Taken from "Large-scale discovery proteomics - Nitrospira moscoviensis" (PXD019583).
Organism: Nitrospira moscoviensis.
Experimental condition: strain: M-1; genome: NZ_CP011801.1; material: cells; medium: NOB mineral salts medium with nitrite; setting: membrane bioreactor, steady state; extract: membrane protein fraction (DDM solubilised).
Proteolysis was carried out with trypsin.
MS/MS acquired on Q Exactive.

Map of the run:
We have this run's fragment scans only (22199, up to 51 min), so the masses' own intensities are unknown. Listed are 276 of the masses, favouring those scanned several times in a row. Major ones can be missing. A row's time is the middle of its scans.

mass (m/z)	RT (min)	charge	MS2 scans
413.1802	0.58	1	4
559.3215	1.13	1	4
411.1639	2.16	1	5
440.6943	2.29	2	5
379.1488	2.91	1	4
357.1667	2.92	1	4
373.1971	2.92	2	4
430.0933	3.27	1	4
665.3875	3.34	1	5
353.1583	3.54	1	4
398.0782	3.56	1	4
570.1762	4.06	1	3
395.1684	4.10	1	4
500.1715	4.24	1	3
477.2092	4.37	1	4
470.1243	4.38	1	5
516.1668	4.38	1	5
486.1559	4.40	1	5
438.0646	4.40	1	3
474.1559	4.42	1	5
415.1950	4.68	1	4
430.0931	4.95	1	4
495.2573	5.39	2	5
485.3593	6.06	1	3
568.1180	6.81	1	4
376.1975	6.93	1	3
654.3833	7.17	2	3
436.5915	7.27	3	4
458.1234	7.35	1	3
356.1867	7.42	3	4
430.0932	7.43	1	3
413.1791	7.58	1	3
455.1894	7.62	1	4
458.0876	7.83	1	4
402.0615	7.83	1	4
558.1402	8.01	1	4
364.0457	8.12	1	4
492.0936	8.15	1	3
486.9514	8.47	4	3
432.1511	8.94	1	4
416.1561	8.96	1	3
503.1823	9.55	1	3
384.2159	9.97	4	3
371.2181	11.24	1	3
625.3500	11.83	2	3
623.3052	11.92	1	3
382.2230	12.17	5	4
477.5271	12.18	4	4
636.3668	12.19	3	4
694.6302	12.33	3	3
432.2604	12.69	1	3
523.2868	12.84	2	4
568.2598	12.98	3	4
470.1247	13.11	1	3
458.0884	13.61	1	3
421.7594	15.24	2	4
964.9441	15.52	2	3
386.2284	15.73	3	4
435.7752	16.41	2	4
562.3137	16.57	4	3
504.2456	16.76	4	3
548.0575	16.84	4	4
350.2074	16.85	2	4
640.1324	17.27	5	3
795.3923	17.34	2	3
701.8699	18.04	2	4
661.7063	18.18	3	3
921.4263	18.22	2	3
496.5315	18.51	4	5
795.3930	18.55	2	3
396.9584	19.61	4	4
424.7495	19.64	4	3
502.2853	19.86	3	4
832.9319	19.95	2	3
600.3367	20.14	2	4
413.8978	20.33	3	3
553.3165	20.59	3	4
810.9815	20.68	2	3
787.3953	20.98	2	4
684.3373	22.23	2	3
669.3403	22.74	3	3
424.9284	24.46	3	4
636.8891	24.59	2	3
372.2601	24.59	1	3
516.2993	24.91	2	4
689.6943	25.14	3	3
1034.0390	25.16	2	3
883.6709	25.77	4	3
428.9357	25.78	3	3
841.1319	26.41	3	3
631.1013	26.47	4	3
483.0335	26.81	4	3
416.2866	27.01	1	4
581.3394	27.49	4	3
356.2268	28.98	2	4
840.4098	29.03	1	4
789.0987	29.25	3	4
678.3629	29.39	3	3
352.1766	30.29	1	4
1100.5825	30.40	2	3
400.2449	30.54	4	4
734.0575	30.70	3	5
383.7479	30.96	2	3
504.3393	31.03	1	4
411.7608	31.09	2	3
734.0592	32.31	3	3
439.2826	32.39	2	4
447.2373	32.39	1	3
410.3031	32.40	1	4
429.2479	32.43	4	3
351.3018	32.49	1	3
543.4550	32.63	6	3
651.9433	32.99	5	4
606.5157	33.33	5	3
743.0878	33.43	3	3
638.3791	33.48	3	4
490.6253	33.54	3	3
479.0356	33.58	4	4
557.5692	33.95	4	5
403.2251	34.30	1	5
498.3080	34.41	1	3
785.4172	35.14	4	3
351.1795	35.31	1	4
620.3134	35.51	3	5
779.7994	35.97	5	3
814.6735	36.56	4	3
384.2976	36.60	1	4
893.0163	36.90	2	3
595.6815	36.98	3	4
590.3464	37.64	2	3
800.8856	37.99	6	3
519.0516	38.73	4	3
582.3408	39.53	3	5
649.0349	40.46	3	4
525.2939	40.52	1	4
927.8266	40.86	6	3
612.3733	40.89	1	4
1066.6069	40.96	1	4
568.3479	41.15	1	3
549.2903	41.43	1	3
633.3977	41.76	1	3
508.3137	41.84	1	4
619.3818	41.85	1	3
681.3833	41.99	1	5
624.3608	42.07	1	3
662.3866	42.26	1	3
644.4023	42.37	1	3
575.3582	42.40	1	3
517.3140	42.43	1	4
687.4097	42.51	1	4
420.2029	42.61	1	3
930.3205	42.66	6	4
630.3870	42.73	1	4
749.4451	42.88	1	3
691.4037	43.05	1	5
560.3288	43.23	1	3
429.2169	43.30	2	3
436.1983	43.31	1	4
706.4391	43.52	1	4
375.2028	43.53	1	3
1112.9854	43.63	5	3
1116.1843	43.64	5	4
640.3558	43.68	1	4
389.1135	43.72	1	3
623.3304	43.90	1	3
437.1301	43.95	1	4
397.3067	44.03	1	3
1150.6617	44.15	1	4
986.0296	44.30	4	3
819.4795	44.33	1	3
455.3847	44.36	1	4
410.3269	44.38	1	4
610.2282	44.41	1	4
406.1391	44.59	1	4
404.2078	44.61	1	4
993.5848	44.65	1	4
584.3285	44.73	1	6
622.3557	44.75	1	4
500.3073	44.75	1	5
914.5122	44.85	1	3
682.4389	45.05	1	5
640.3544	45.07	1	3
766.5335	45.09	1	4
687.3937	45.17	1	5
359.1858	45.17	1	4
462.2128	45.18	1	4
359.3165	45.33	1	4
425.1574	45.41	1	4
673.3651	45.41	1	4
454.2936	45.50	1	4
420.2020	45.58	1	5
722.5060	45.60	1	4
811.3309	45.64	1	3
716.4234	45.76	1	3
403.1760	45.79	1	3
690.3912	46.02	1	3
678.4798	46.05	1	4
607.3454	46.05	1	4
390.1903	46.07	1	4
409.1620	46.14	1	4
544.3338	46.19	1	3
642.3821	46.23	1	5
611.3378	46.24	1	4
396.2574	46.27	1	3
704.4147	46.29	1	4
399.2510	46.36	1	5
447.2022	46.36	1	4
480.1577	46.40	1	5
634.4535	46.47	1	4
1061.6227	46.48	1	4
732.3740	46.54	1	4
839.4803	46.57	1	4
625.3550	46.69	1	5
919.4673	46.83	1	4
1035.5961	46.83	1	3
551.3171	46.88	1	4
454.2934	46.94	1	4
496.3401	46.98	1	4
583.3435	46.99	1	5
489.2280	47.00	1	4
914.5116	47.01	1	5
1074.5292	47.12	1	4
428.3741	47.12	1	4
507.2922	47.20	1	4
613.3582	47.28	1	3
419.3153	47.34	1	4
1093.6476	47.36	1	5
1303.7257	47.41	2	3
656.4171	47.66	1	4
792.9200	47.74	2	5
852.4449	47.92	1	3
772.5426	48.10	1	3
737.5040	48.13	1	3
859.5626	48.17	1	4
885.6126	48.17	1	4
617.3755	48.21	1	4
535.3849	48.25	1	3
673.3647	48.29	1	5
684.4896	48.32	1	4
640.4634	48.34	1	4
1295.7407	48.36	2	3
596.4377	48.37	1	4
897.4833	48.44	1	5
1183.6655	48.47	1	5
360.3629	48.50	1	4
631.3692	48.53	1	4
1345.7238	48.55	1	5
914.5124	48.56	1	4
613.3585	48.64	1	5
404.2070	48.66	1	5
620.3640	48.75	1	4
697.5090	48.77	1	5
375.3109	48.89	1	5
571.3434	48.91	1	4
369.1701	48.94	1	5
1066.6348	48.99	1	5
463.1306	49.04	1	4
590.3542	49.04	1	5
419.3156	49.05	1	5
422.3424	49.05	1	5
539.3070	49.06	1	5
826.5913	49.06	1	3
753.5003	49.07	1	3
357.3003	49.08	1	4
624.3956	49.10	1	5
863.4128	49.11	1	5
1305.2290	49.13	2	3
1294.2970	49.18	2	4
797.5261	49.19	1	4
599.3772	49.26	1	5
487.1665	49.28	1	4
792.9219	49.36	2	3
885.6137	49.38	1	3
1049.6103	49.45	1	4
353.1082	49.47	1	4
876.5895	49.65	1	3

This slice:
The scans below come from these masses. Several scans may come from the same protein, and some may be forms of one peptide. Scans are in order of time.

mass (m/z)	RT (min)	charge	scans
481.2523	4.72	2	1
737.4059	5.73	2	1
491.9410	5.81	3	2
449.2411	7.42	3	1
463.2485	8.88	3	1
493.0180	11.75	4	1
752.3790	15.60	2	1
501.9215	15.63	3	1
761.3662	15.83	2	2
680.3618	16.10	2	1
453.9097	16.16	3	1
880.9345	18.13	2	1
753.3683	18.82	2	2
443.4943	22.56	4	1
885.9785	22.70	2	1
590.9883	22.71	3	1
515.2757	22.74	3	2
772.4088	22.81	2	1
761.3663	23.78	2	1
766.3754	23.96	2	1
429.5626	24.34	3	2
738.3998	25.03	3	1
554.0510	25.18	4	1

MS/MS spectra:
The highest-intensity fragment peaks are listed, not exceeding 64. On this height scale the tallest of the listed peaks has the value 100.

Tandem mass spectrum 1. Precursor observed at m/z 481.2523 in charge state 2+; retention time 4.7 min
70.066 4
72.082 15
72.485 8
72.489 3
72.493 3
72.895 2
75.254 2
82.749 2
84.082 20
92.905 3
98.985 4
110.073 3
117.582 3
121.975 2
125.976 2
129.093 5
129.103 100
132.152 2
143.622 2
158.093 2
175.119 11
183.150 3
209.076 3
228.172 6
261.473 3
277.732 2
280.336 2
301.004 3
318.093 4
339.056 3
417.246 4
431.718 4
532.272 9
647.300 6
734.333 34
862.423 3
Top hit: VKSDDLER
Conf.: 99%
Other candidates: -
Assigned peaks: immonium V (72.082), immonium K-17 (84.082), y1-17 (158.093), y1 (175.119), b2 (228.172), internal-SDD (318.093), y3 (417.246), y7^2 (431.718), y4 (532.272), y5 (647.300), y6 (734.333), y7 (862.423)

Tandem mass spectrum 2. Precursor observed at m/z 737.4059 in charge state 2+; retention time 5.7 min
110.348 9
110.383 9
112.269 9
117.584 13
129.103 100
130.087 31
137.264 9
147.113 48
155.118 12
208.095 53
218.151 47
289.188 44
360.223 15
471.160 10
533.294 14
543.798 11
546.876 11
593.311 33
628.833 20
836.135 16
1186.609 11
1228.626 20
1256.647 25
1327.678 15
Top hit: KLETARQESAAAAK
Conf.: 90%
Other candidates: -
Assigned peaks: y1-18 (129.103), y1-17 (130.087), y1 (147.113), y2 (218.151), y3 (289.188), y4 (360.223), b11^2 (593.311), b12^2 (628.833), b12 (1256.647), b13 (1327.678)

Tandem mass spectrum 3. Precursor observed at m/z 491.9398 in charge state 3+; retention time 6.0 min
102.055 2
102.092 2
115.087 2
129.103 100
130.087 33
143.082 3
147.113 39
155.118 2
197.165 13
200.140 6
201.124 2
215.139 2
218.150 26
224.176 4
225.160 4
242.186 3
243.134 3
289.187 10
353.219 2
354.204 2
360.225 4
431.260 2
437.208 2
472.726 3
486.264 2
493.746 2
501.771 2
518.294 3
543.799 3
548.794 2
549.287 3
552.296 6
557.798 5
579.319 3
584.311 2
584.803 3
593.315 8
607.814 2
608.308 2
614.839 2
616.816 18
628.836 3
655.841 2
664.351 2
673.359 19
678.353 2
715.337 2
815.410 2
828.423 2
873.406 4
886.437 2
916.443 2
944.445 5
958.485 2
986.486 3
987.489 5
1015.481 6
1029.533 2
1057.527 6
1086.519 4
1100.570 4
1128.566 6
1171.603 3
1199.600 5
The same neutral mass as scan 2, at another charge and at about the same time. Shared peaks include that scan's b11^2, b12^2, y1, y2, y3 and y4.
Top hit: KLETARQESAAAAK
Conf.: 99%
Other candidates: -
Assigned peaks: immonium E (102.055), internal-AA-28 (115.087), y1-18 (129.103), y1-17 (130.087), internal-AA (143.082), y1 (147.113), y2-18 (200.140), y2-17 (201.124), internal-LE-28 (215.139), y2 (218.150), b2-18 (224.176), b2-17 (225.160), b2 (242.186), internal-LE (243.134), y3 (289.187), b3-18 (353.219), b3-17 (354.204), y4 (360.225), y5 (431.260), precursor-17^3 (486.264), y10^2 (501.771), y6 (518.294), b10-18^2 (548.794), b10-17^2 (549.287), y11^2 (552.296), b10^2 (557.798), b11-18^2 (584.311), b11-17^2 (584.803), b11^2 (593.315), y12-18^2 (607.814), y12-17^2 (608.308), y12^2 (616.816), b12^2 (628.836), b13-17^2 (655.841), b13^2 (664.351), y13^2 (673.359)

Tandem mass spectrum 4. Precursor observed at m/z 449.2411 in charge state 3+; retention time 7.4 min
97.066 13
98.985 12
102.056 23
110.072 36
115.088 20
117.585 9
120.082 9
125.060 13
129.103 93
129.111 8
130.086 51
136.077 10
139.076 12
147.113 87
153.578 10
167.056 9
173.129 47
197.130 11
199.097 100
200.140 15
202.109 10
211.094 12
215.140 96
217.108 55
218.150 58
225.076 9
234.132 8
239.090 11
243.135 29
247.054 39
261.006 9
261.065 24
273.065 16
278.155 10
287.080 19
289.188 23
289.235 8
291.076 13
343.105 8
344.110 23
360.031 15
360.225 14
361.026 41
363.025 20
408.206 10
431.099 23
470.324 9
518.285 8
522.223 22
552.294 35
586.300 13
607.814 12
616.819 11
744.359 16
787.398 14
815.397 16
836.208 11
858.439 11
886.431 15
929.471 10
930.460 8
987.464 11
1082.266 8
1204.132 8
Compared with scan 2, the neutral mass is about 128.10 Da lighter. Recurring here: scan 2's y1, y2, y3 and y4.
Top hit: LETARQESAAAAK
Conf.: 99%
Other candidates: -
Assigned peaks: immonium E (102.056), y1-18 (129.103), y1-17 (130.086), y1 (147.113), y2-18 (200.140), a2 (215.140), y2 (218.150), b2 (243.135), y3 (289.188), y4 (360.225), y11^2 (552.294), y12-18^2 (607.814), y12^2 (616.819)

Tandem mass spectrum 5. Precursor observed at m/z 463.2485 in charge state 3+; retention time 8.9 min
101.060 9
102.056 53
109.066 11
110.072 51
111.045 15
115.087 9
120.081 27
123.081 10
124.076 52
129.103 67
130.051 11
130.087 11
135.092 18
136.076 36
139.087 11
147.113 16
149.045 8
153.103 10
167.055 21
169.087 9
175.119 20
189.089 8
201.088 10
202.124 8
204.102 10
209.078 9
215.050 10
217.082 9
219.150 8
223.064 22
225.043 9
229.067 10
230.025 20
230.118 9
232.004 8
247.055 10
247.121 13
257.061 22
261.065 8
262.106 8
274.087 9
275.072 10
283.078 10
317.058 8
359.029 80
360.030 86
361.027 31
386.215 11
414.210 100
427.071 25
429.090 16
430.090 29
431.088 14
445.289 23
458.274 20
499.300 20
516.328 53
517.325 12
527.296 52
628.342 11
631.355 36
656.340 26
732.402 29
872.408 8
Top hit: RAGELETDAARAK
Conf.: 99%
Other candidates: -
Assigned peaks: immonium E (102.056), y1-18 (129.103), y1-17 (130.087), y1 (147.113), a4 (386.215), b4 (414.210), y4 (445.289), y5-17 (499.300), y5 (516.328), b5 (527.296), a6 (628.342), y6 (631.355), b6 (656.340), y7 (732.402), b8 (872.408)

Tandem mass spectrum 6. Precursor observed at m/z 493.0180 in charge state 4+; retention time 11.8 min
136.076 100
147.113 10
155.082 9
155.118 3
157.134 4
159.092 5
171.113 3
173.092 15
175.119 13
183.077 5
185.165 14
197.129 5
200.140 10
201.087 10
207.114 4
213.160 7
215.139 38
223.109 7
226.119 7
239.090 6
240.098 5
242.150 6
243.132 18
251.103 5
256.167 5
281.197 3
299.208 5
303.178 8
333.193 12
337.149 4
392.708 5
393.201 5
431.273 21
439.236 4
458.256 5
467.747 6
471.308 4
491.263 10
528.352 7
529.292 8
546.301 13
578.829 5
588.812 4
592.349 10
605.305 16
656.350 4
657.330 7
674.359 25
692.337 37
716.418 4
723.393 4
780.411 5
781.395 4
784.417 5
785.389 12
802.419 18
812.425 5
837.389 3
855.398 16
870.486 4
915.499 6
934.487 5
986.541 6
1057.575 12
Top hit: LEAEQNKVAALQQDKQR
Conf.: 99%
Other candidates: -
Assigned peaks: y1 (175.119), a2 (215.139), internal-VAA (242.150), b2 (243.132), internal-AAL (256.167), internal-KVA (299.208), y2 (303.178), y6-18^2 (392.708), y6-17^2 (393.201), y3 (431.273), y7^2 (458.256), y9^2 (529.292), y4 (546.301), y10^2 (578.829), y5-18 (656.350), y5-17 (657.330), y5 (674.359), y6-17 (785.389), y6 (802.419), y7 (915.499), y8 (986.541), y9 (1057.575)

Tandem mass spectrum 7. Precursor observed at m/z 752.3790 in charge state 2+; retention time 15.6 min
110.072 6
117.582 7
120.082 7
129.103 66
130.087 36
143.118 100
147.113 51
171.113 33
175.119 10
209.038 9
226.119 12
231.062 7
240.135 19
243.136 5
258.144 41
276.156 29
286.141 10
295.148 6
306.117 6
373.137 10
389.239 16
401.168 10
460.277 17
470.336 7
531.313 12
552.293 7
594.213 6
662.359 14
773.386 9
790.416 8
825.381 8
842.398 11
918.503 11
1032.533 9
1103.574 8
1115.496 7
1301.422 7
Top hit: AVDDANKQMAALEK
Conf.: 99%
Other candidates: -
Assigned peaks: y1-18 (129.103), y1-17 (130.087), a2 (143.118), y1 (147.113), b2 (171.113), internal-DD (231.062), internal-LE (243.136), a3 (258.144), y2 (276.156), b3 (286.141), y3 (389.239), b4 (401.168), y4 (460.277), y5 (531.313), y10^2 (552.293), y6 (662.359), y7-17 (773.386), y7 (790.416), b8-17 (825.381), b8 (842.398), y8 (918.503), y9 (1032.533), y10 (1103.574), b11 (1115.496)

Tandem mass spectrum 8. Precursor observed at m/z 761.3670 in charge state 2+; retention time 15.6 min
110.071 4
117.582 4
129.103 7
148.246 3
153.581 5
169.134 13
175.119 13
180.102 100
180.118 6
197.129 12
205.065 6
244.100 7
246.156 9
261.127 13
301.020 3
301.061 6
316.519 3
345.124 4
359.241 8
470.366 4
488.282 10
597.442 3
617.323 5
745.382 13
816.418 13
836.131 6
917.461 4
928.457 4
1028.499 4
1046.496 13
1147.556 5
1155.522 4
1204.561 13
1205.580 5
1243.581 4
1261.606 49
Top hit: LM[Oxidation]GGTT[Formyl]TAQEEIAR
Conf.: 85%
Other candidates: LM[Oxidation]GGTTT[Formyl]AQEEIAR 5%
Assigned peaks (top candidate): y1 (175.119), b2-64 (197.129), internal-M[Oxidation]G (205.065), y2 (246.156), b2 (261.127), y3 (359.241), y4 (488.282), y5 (617.323), y6 (745.382), y7 (816.418), y8 (917.461), y9-18 (1028.499), y9 (1046.496), y10 (1147.556), y11 (1204.561), y12-18 (1243.581), y12 (1261.606)

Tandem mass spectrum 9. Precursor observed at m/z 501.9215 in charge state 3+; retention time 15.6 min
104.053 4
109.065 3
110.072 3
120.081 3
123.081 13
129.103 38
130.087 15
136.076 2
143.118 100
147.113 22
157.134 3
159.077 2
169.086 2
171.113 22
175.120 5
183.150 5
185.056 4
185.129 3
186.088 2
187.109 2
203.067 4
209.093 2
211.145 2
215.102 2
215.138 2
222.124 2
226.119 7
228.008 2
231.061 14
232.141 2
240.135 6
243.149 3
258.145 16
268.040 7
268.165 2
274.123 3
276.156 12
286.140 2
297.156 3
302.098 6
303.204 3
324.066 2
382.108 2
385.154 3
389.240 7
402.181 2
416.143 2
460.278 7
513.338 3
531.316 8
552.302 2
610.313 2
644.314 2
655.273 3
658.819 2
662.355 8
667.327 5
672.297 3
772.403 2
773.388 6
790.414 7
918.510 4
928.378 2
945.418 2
Same neutral mass as scan 7, at another charge and at about the same time. The peaks in common include that scan's y2, y3, y4, y5, y6, y7, y8 and y10^2.
Top hit: AVDDANKQMAALEK
Conf.: 99%
Other candidates: -
Assigned peaks: immonium M (104.053), y1-18 (129.103), y1-17 (130.087), a2 (143.118), y1 (147.113), internal-AL-28 (157.134), b2 (171.113), internal-AL (185.129), internal-AN (186.088), internal-VD-28 (187.109), internal-DD-28 (203.067), internal-VD (215.102), internal-DD (231.061), a3 (258.145), internal-MAA (274.123), y2 (276.156), b3 (286.140), internal-DDA (302.098), y3 (389.240), internal-QMAA (402.181), internal-DDAN (416.143), y4 (460.278), y5 (531.316), y10^2 (552.302), y12-17^2 (658.819), y6 (662.355), y12^2 (667.327), y7-18 (772.403), y7-17 (773.388), y7 (790.414), y8 (918.510)

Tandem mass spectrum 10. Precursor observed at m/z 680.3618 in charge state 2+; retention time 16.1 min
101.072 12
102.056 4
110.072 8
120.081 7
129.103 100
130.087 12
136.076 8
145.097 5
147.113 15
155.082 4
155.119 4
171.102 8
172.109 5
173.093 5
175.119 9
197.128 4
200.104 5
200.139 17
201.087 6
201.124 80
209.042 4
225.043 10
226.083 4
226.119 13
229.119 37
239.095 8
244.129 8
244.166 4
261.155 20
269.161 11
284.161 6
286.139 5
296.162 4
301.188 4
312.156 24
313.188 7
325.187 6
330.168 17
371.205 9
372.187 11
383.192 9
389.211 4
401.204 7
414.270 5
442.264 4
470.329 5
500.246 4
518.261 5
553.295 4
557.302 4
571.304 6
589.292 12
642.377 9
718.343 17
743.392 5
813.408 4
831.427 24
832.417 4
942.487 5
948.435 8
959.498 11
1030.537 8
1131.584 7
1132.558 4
Top hit: DLTAKLEAEQNK
Conf.: 99%
Other candidates: -
Assigned peaks: immonium Q (101.072), immonium E (102.056), y1-18 (129.103), y1-17 (130.087), internal-TA-28 (145.097), y1 (147.113), internal-TA-18 (155.082), internal-TA (173.093), internal-AK (200.139), internal-EA (201.087), a2 (201.124), b2 (229.119), y2-17 (244.129), y2 (261.155), internal-TAK (301.188), b3-18 (312.156), b3 (330.168), y3-18 (371.205), y3-17 (372.187), b4-18 (383.192), y3 (389.211), b4 (401.204), internal-LTAK (414.270), internal-AKLE (442.264), y4-18 (500.246), y4 (518.261), y10-18^2 (557.302), y5 (589.292), b6 (642.377), y6 (718.343), y7-18 (813.408), y7 (831.427), y8-17 (942.487), y8 (959.498), y9 (1030.537), y10 (1131.584)

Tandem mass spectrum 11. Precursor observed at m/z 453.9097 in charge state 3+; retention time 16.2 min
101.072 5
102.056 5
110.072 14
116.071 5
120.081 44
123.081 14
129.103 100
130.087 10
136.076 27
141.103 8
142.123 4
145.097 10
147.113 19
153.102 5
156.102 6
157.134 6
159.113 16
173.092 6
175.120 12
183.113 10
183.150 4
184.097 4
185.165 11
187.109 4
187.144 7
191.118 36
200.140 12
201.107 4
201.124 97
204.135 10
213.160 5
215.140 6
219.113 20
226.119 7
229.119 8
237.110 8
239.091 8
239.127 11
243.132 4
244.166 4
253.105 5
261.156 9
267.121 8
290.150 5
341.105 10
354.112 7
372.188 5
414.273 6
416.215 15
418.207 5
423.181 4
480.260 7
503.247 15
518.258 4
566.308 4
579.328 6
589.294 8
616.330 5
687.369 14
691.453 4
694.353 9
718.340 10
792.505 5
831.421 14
Same neutral mass as scan 10, in a different charge state and at about the same time. Recurring here: scan 10's b2, y1, y2, y4, y5, y6 and y7.
Top hit: DLTAKLEAEQNK
Conf.: 99%
Other candidates: -
Assigned peaks: immonium Q (101.072), immonium E (102.056), y1-18 (129.103), y1-17 (130.087), y1 (147.113), a2 (201.124), b2 (229.119), y2 (261.156), y3-17 (372.188), internal-LTAK (414.273), y7^2 (416.215), y8^2 (480.260), y4 (518.258), y10^2 (566.308), y5 (589.294), y6 (718.340), y7 (831.421)

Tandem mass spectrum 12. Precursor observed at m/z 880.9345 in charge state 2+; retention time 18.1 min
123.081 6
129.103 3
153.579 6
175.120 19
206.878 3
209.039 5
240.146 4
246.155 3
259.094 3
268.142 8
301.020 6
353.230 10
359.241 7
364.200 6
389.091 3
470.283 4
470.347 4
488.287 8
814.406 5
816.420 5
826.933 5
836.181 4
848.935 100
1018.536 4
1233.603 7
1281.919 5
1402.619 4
Relative to scan 8, this peptide measures about 239.13 Da heavier. Shared peaks include scan 8's y1, y2, y3, y4 and y7.
Top hit: [Gln->pyro-Glu]-QRLM[Oxidation]GGTTTAQEEIAR
Conf.: 99%
Other candidates: -
Assigned peaks: y1 (175.120), a2 (240.146), y2 (246.155), b2 (268.142), a3 (353.230), y3 (359.241), b3-17 (364.200), y4 (488.287), y7 (816.420), precursor-64^2 (848.935), y9 (1018.536), y12 (1233.603), b13 (1402.619)

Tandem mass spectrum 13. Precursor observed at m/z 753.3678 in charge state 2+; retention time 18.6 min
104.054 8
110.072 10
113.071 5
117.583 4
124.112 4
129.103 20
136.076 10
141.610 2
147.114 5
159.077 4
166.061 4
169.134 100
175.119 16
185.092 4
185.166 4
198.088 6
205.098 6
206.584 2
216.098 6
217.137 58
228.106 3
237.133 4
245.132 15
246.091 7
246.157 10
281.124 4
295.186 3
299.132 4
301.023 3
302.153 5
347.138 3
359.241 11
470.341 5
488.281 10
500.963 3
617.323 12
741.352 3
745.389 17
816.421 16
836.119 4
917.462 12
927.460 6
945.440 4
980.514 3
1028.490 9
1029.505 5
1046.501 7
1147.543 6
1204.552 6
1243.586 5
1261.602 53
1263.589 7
Relative to scan 8, this peptide measures about 16.00 Da lighter. Shared peaks include that scan's y4, y5, y6, y7, y8, y9, y10 and y12. Moved by the same mass: scan 8's b2 to 245.132.
Top hit: LMGGTT[Formyl]TAQEEIAR
Conf.: 85%
Other candidates: -
Assigned peaks: immonium M (104.054), internal-GT (159.077), y1 (175.119), internal-GGT-18 (198.088), internal-GGT (216.098), a2 (217.137), b2 (245.132), internal-MGG (246.091), y2 (246.157), b3 (302.153), internal-MGGT (347.138), y3 (359.241), y4 (488.281), y5 (617.323), y6 (745.389), y7 (816.421), y8 (917.462), y9-18 (1028.490), y9 (1046.501), y10 (1147.543), y12-18 (1243.586), y12 (1261.602)

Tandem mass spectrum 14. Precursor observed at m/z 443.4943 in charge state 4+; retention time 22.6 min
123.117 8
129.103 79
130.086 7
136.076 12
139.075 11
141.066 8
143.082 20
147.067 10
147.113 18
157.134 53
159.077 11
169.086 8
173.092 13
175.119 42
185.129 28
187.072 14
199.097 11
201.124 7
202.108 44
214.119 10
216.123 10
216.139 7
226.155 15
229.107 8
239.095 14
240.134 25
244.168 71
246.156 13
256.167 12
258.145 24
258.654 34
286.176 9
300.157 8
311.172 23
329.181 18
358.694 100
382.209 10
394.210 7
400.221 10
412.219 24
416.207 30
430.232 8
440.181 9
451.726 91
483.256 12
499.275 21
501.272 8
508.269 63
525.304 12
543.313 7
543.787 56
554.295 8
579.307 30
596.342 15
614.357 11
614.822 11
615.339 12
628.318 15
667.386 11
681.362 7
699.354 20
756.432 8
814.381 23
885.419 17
Top hit: EKTAIAAALADAENRAR
Conf.: 98%
Other candidates: -
Assigned peaks: internal-AA (143.082), internal-AI-28 (157.134), internal-AD-28 (159.077), internal-TA (173.092), y1 (175.119), internal-AI (185.129), internal-AD (187.072), internal-AAA (214.119), b2-18 (240.134), y2 (246.156), internal-AIA (256.167), b2 (258.145), y4^2 (258.654), internal-TAI (286.176), internal-LAD (300.157), y6^2 (358.694), b4-18 (412.219), y7^2 (416.207), b4 (430.232), y8^2 (451.726), y4-17 (499.275), y9^2 (508.269), b5-18 (525.304), b5 (543.313), y10^2 (543.787), y11^2 (579.307), b6-18 (596.342), b6 (614.357), y12^2 (614.822), y6-17 (699.354), b8 (756.432), y7-17 (814.381), y8-17 (885.419)

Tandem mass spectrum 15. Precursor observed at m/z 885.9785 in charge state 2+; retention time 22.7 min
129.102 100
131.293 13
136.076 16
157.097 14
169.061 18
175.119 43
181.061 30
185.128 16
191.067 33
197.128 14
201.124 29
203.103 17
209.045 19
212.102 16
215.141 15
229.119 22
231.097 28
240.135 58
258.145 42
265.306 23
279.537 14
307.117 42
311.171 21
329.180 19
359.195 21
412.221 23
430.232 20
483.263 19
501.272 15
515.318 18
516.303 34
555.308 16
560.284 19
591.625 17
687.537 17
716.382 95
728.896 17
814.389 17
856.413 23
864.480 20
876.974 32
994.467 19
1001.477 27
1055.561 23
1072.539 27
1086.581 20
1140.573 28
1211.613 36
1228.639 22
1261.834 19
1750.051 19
The same neutral mass as scan 14, in a different charge state and at about the same time. The peaks in common include scan 14's b2, b4 and y1.
Top hit: EKTAIAAALADAENRAR
Conf.: 99%
Other candidates: -
Assigned peaks: y1 (175.119), b2-18 (240.135), b2 (258.145), b3 (359.195), b4-18 (412.221), b4 (430.232), y4 (516.303), y6 (716.382), y7-17 (814.389), precursor-18^2 (876.974), b11 (1055.561), y10 (1086.581), y11-17 (1140.573), y12-17 (1211.613), y12 (1228.639)

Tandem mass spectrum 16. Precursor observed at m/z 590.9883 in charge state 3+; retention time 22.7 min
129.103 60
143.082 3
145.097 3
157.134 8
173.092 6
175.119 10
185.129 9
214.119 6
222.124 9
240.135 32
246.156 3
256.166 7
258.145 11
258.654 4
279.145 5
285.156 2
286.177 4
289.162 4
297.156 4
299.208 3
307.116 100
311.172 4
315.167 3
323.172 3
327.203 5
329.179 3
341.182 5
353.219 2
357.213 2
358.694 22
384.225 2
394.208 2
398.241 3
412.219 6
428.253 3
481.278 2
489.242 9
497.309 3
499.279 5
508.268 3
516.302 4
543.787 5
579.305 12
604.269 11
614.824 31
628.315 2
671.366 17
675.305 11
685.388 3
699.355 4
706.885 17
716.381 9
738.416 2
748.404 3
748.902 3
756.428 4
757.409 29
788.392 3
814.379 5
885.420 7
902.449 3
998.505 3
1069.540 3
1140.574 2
The same neutral mass as scan 15, at another charge and at about the same time. Shared peaks include that scan's b2, y1, y4 and y6.
Top hit: EKTAIAAALADAENRAR
Conf.: 99%
Other candidates: -
Assigned peaks: internal-AA (143.082), internal-TA-28 (145.097), internal-AI-28 (157.134), internal-TA (173.092), y1 (175.119), internal-AI (185.129), internal-AAA (214.119), b2-18 (240.135), y2 (246.156), internal-AIA (256.166), b2 (258.145), y4^2 (258.654), internal-TAI (286.177), y5^2 (323.172), internal-AIAA (327.203), b3-18 (341.182), internal-TAIA (357.213), y6^2 (358.694), b4-18 (412.219), y4-17 (499.279), y9^2 (508.268), y4 (516.302), y10^2 (543.787), y11^2 (579.305), y12^2 (614.824), y5-17 (628.315), y13^2 (671.366), b7 (685.388), y6-17 (699.355), y14^2 (706.885), y6 (716.381), b8-18 (738.416), y15-18^2 (748.404), y15-17^2 (748.902), b8 (756.428), y15^2 (757.409), y7-17 (814.379), y8-17 (885.420), y8 (902.449), y9-17 (998.505), y10-17 (1069.540), y11-17 (1140.574)

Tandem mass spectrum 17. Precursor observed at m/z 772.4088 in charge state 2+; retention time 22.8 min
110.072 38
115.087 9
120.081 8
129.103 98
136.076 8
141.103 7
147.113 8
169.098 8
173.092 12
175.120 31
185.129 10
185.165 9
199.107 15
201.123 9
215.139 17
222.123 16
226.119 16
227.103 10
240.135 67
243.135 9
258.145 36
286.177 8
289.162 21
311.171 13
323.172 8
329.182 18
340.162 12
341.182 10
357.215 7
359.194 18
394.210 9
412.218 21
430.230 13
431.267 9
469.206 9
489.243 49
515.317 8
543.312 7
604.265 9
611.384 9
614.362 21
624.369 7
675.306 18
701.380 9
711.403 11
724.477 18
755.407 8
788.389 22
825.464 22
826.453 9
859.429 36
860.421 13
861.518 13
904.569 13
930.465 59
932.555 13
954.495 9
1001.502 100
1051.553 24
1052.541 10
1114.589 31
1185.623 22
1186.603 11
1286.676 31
Relative to scan 15, this peptide measures about 227.14 Da lighter. The peaks in common include that scan's b2, b3, b4 and y1. Shifted by that mass: that scan's y4 to 289.162 (y2 here), y6 to 489.243 (y4 here), y10 to 859.429 (y8 here), y12 to 1001.502 (y10 here).
Top hit: EKTAIAAALADAENR
Conf.: 99%
Other candidates: -
Assigned peaks: internal-TA (173.092), y1 (175.120), internal-AI (185.129), b2-18 (240.135), b2 (258.145), internal-TAI (286.177), y2 (289.162), b3-18 (341.182), internal-TAIA (357.215), b3 (359.194), b4-18 (412.218), b4 (430.230), y4 (489.243), a5 (515.317), b5 (543.312), y5 (604.265), y6 (675.306), y7 (788.389), y8 (859.429), y9 (930.465), y10 (1001.502), y11 (1114.589), y12 (1185.623), y13 (1286.676)
Probable second peptide in the scan: RVEILLHAPQNEPPASVDRPQQAQQPEGGPPAISAR, charge 5, m/z 771.61; its peaks: b5 (611.384), y6 (614.362), b6 (724.477), y9 (825.464), y10 (954.495), y11 (1051.553)

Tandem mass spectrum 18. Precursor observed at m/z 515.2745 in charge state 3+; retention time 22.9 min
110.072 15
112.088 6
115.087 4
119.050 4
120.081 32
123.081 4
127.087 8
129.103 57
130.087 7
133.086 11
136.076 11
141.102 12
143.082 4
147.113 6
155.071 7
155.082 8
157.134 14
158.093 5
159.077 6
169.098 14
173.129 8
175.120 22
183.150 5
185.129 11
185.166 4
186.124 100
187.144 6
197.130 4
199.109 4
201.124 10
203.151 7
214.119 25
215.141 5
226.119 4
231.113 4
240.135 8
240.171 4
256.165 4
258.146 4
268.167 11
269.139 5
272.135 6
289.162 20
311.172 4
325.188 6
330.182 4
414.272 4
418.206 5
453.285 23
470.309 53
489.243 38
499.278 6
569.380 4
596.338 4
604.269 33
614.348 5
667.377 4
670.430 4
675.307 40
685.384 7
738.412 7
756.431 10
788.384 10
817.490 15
Same neutral mass as scan 17, at another charge and at about the same time. The peaks in common include scan 17's b2, y1, y2, y4, y5, y6 and y7.
Top hit: EKTAIAAALADAENR
Conf.: 99%
Other candidates: -
Assigned peaks: immonium R-17 (112.088), y1-17 (158.093), y1 (175.120), internal-AAA (214.119), b2-18 (240.135), internal-AIA (256.165), b2 (258.146), y2-17 (272.135), y2 (289.162), internal-KTAI (414.272), y3 (418.206), y4 (489.243), b6-18 (596.338), y5 (604.269), b6 (614.348), b7-18 (667.377), y6 (675.307), b7 (685.384), b8-18 (738.412), b8 (756.431), y7 (788.384)

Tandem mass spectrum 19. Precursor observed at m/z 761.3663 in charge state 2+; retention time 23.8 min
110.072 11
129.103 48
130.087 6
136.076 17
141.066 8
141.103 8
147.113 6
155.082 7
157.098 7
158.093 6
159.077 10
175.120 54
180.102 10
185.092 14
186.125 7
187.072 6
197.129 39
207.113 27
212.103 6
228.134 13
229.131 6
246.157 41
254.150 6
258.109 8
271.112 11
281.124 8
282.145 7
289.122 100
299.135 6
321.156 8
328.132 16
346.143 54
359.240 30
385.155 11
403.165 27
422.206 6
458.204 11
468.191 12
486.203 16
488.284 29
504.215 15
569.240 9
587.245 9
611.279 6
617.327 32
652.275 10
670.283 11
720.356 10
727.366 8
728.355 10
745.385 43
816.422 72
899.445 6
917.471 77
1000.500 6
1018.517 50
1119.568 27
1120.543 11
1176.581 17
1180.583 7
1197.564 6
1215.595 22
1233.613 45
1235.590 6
Same precursor as scan 8, but 8 min later. A modification may sit on another residue here, which would move the fragments between the two sites. Shared peaks include that scan's y1, y2, y3, y4, y5, y6, y7 and y8.
Top hit: [Formyl]-LM[Oxidation]GGTTTAQEEIAR
Conf.: 85%
Other candidates: -
Assigned peaks: internal-GT-18 (141.066), y1-17 (158.093), internal-GT (159.077), y1 (175.120), y2-17 (229.131), y2 (246.157), internal-QE (258.109), b2-18 (271.112), b3-64 (282.145), b2 (289.122), b3-18 (328.132), b3 (346.143), y3 (359.240), b4-18 (385.155), b4 (403.165), b5-18 (486.203), y4 (488.284), b5 (504.215), b6-18 (587.245), y5 (617.327), y6-17 (728.355), y6 (745.385), y7 (816.422), y8 (917.471), y9-18 (1000.500), y9 (1018.517), y10 (1119.568), y11 (1176.581), y12-18 (1215.595), y12 (1233.613)

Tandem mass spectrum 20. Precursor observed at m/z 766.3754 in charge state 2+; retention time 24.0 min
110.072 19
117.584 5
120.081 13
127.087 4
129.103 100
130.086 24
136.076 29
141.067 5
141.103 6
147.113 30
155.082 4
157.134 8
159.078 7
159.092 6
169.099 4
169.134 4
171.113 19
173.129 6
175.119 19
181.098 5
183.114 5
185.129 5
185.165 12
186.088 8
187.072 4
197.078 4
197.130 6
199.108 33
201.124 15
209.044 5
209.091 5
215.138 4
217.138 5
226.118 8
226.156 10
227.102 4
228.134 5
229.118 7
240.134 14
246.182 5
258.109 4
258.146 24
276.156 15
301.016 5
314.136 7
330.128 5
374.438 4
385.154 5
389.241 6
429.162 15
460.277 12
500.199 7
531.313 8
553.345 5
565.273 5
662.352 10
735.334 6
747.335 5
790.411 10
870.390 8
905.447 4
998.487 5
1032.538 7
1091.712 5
Compared with scan 7, this peptide measures about 27.99 Da heavier. Recurring here: scan 7's y1, y2, y3, y4, y5, y6, y7 and y9. Shifted by that mass: that scan's b2 to 199.108, b3 to 314.136, b4 to 429.162, b8 to 870.390.
Top hit: [Formyl]-AVDDANKQMAALEK
Conf.: 90%
Other candidates: -
Assigned peaks: y1-18 (129.103), y1-17 (130.086), y1 (147.113), a2 (171.113), b2-18 (181.098), b2 (199.108), y2-18 (258.146), y2 (276.156), b3 (314.136), internal-VDD (330.128), y3 (389.241), b4 (429.162), y4 (460.277), b5 (500.199), y5 (531.313), y6 (662.352), y7 (790.411), b8 (870.390), y9 (1032.538)

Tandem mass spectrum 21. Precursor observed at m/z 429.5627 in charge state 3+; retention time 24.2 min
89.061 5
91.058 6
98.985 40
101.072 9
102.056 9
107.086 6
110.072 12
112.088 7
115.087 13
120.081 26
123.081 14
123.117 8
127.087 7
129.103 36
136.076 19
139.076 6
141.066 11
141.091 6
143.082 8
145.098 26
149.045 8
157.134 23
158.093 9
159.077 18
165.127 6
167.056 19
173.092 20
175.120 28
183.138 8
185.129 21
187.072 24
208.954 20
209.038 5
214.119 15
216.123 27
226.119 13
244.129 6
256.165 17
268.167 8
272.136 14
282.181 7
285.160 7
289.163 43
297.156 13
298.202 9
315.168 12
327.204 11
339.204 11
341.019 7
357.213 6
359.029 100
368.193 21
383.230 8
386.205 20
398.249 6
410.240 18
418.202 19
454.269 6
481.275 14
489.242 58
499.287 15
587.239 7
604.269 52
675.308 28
Relative to scan 18, the neutral mass is about 257.14 Da lighter. Recurring here: that scan's y1, y2, y3, y4, y5 and y6. Shifted by that mass: that scan's b6 to 357.213 (b4 here), b8 to 499.287 (b6 here).
Top hit: TAIAAALADAENR
Conf.: 99%
Other candidates: -
Assigned peaks: immonium E (102.056), immonium R-17 (112.088), a2 (145.098), y1-17 (158.093), b2 (173.092), y1 (175.120), internal-AAA (214.119), internal-AIA (256.165), b3-18 (268.167), y2-17 (272.136), y2 (289.163), internal-AIAA (327.204), b4-18 (339.204), b4 (357.213), b5-18 (410.240), y3 (418.202), b6-18 (481.275), y4 (489.242), b6 (499.287), y5-17 (587.239), y5 (604.269), y6 (675.308)

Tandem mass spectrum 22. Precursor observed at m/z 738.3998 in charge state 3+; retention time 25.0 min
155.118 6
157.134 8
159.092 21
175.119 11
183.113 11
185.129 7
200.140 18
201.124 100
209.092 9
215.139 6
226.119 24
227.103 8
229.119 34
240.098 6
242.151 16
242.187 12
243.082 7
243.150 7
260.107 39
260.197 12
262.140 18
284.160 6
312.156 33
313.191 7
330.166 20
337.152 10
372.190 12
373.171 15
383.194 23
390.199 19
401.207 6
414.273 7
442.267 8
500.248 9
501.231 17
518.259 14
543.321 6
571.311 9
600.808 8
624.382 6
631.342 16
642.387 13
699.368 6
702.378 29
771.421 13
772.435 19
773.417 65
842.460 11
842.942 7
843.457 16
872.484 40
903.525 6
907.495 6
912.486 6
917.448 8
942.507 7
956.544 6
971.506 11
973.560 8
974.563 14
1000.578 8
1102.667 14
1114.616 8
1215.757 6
Against scan 10, the neutral mass is about 853.47 Da heavier. Recurring here: that scan's b2, b3, b4 and b6. Moved by the same mass: that scan's y1 to 1000.578 (y9 here), y2 to 1114.616 (y10 here).
Top hit: DLTAKLEAEQNKVAALQQDK
Conf.: 99%
Other candidates: -
Assigned peaks: internal-AL-28 (157.134), internal-AL (185.129), internal-AK (200.140), a2 (201.124), internal-LT (215.139), b2 (229.119), internal-LQ (242.151), internal-KL (242.187), y2 (262.140), b3-18 (312.156), b3 (330.166), y3-18 (372.190), y3-17 (373.171), b4-18 (383.194), y3 (390.199), b4 (401.207), internal-LTAK (414.273), internal-AKLE (442.267), y4-18 (500.248), y4-17 (501.231), y4 (518.259), y5 (631.342), b6 (642.387), y6 (702.378), b7 (771.421), y7 (773.417), b8 (842.460), y15^2 (842.942), y8 (872.484), b17^2 (912.486), y17^2 (942.507), b9 (971.506), y9 (1000.578), y10 (1114.616)

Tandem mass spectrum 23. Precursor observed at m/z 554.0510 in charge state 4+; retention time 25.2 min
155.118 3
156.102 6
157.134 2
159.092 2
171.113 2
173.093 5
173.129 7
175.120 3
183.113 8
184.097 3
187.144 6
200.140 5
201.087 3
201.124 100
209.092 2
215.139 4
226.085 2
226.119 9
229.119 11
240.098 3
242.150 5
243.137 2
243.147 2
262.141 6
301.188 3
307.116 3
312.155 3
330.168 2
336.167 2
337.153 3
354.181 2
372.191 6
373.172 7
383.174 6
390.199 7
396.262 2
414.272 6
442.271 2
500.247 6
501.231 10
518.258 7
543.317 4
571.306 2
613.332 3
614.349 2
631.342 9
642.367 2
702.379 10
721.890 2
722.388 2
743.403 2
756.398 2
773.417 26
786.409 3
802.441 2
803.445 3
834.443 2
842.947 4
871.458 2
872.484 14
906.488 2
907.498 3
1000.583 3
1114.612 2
The same neutral mass as scan 22, at another charge and at about the same time. The peaks in common include scan 22's y3, y4, y5, y6, y7, y8, y9 and y15^2.
Top hit: DLTAKLEAEQNKVAALQQDK
Conf.: 99%
Other candidates: -
Assigned peaks: internal-VA (171.113), internal-TA (173.093), internal-LT-28 (187.144), internal-AK (200.140), internal-EA (201.087), a2 (201.124), internal-LT (215.139), b2 (229.119), internal-LQ (242.150), internal-NK (243.147), y2 (262.141), internal-TAK (301.188), b3-18 (312.155), b3 (330.168), y3-18 (372.191), y3-17 (373.172), y3 (390.199), internal-LTAK (414.272), y4-18 (500.247), y4-17 (501.231), y4 (518.258), y5-18 (613.332), y5 (631.342), y6 (702.379), y13^2 (721.890), y13^2 13C (722.388), y7 (773.417), y14^2 (786.409), y15-17^2 (834.443), y15^2 (842.947), y8 (872.484), y9 (1000.583)

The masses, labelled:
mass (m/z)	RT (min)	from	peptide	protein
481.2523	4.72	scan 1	VKSDDLER	OmpA-like domain-containing protein (A0A0K2GD97)
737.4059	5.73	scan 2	KLETARQESAAAAK	OmpA-like domain-containing protein (A0A0K2GD97)
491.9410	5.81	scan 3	KLETARQESAAAAK	OmpA-like domain-containing protein (A0A0K2GD97)
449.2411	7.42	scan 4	LETARQESAAAAK	OmpA-like domain-containing protein (A0A0K2GD97)
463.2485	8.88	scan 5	RAGELETDAARAK	OmpA-like domain-containing protein (A0A0K2GD97)
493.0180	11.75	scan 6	LEAEQNKVAALQQDKQR	OmpA-like domain-containing protein (A0A0K2GD97)
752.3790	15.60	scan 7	AVDDANKQMAALEK	OmpA-like domain-containing protein (A0A0K2GD97)
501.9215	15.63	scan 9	AVDDANKQMAALEK	OmpA-like domain-containing protein (A0A0K2GD97)
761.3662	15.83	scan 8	LM[Oxidation]GGTT[Formyl]TAQEEIAR (site uncertain)	OmpA-like domain-containing protein (A0A0K2GD97)
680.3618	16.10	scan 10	DLTAKLEAEQNK	OmpA-like domain-containing protein (A0A0K2GD97)
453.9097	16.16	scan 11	DLTAKLEAEQNK	OmpA-like domain-containing protein (A0A0K2GD97)
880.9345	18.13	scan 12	[Gln->pyro-Glu]-QRLM[Oxidation]GGTTTAQEEIAR	OmpA-like domain-containing protein (A0A0K2GD97)
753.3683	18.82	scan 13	LMGGTT[Formyl]TAQEEIAR	OmpA-like domain-containing protein (A0A0K2GD97)
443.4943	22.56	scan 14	EKTAIAAALADAENRAR	OmpA-like domain-containing protein (A0A0K2GD97)
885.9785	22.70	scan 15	EKTAIAAALADAENRAR	OmpA-like domain-containing protein (A0A0K2GD97)
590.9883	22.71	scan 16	EKTAIAAALADAENRAR	OmpA-like domain-containing protein (A0A0K2GD97)
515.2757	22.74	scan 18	EKTAIAAALADAENR	OmpA-like domain-containing protein (A0A0K2GD97)
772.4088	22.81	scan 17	EKTAIAAALADAENR	OmpA-like domain-containing protein (A0A0K2GD97)
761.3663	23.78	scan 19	[Formyl]-LM[Oxidation]GGTTTAQEEIAR	OmpA-like domain-containing protein (A0A0K2GD97)
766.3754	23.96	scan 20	[Formyl]-AVDDANKQMAALEK	OmpA-like domain-containing protein (A0A0K2GD97)
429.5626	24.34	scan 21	TAIAAALADAENR	OmpA-like domain-containing protein (A0A0K2GD97)
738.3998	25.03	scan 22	DLTAKLEAEQNKVAALQQDK	OmpA-like domain-containing protein (A0A0K2GD97)
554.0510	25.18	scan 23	DLTAKLEAEQNKVAALQQDK	OmpA-like domain-containing protein (A0A0K2GD97)

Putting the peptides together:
- Scans 1, 2, 3, 4, 5, 6, 7, 8, 9, 10, 11, 12, 13, 14, 15, 16, 17, 18, 19, 20, 21, 22 and 23: 13 peptides of OmpA-like domain-containing protein (NITMOv2_2507, A0A0K2GD97). These scans cover residues 129-217 and 221-233 of its 513 residues.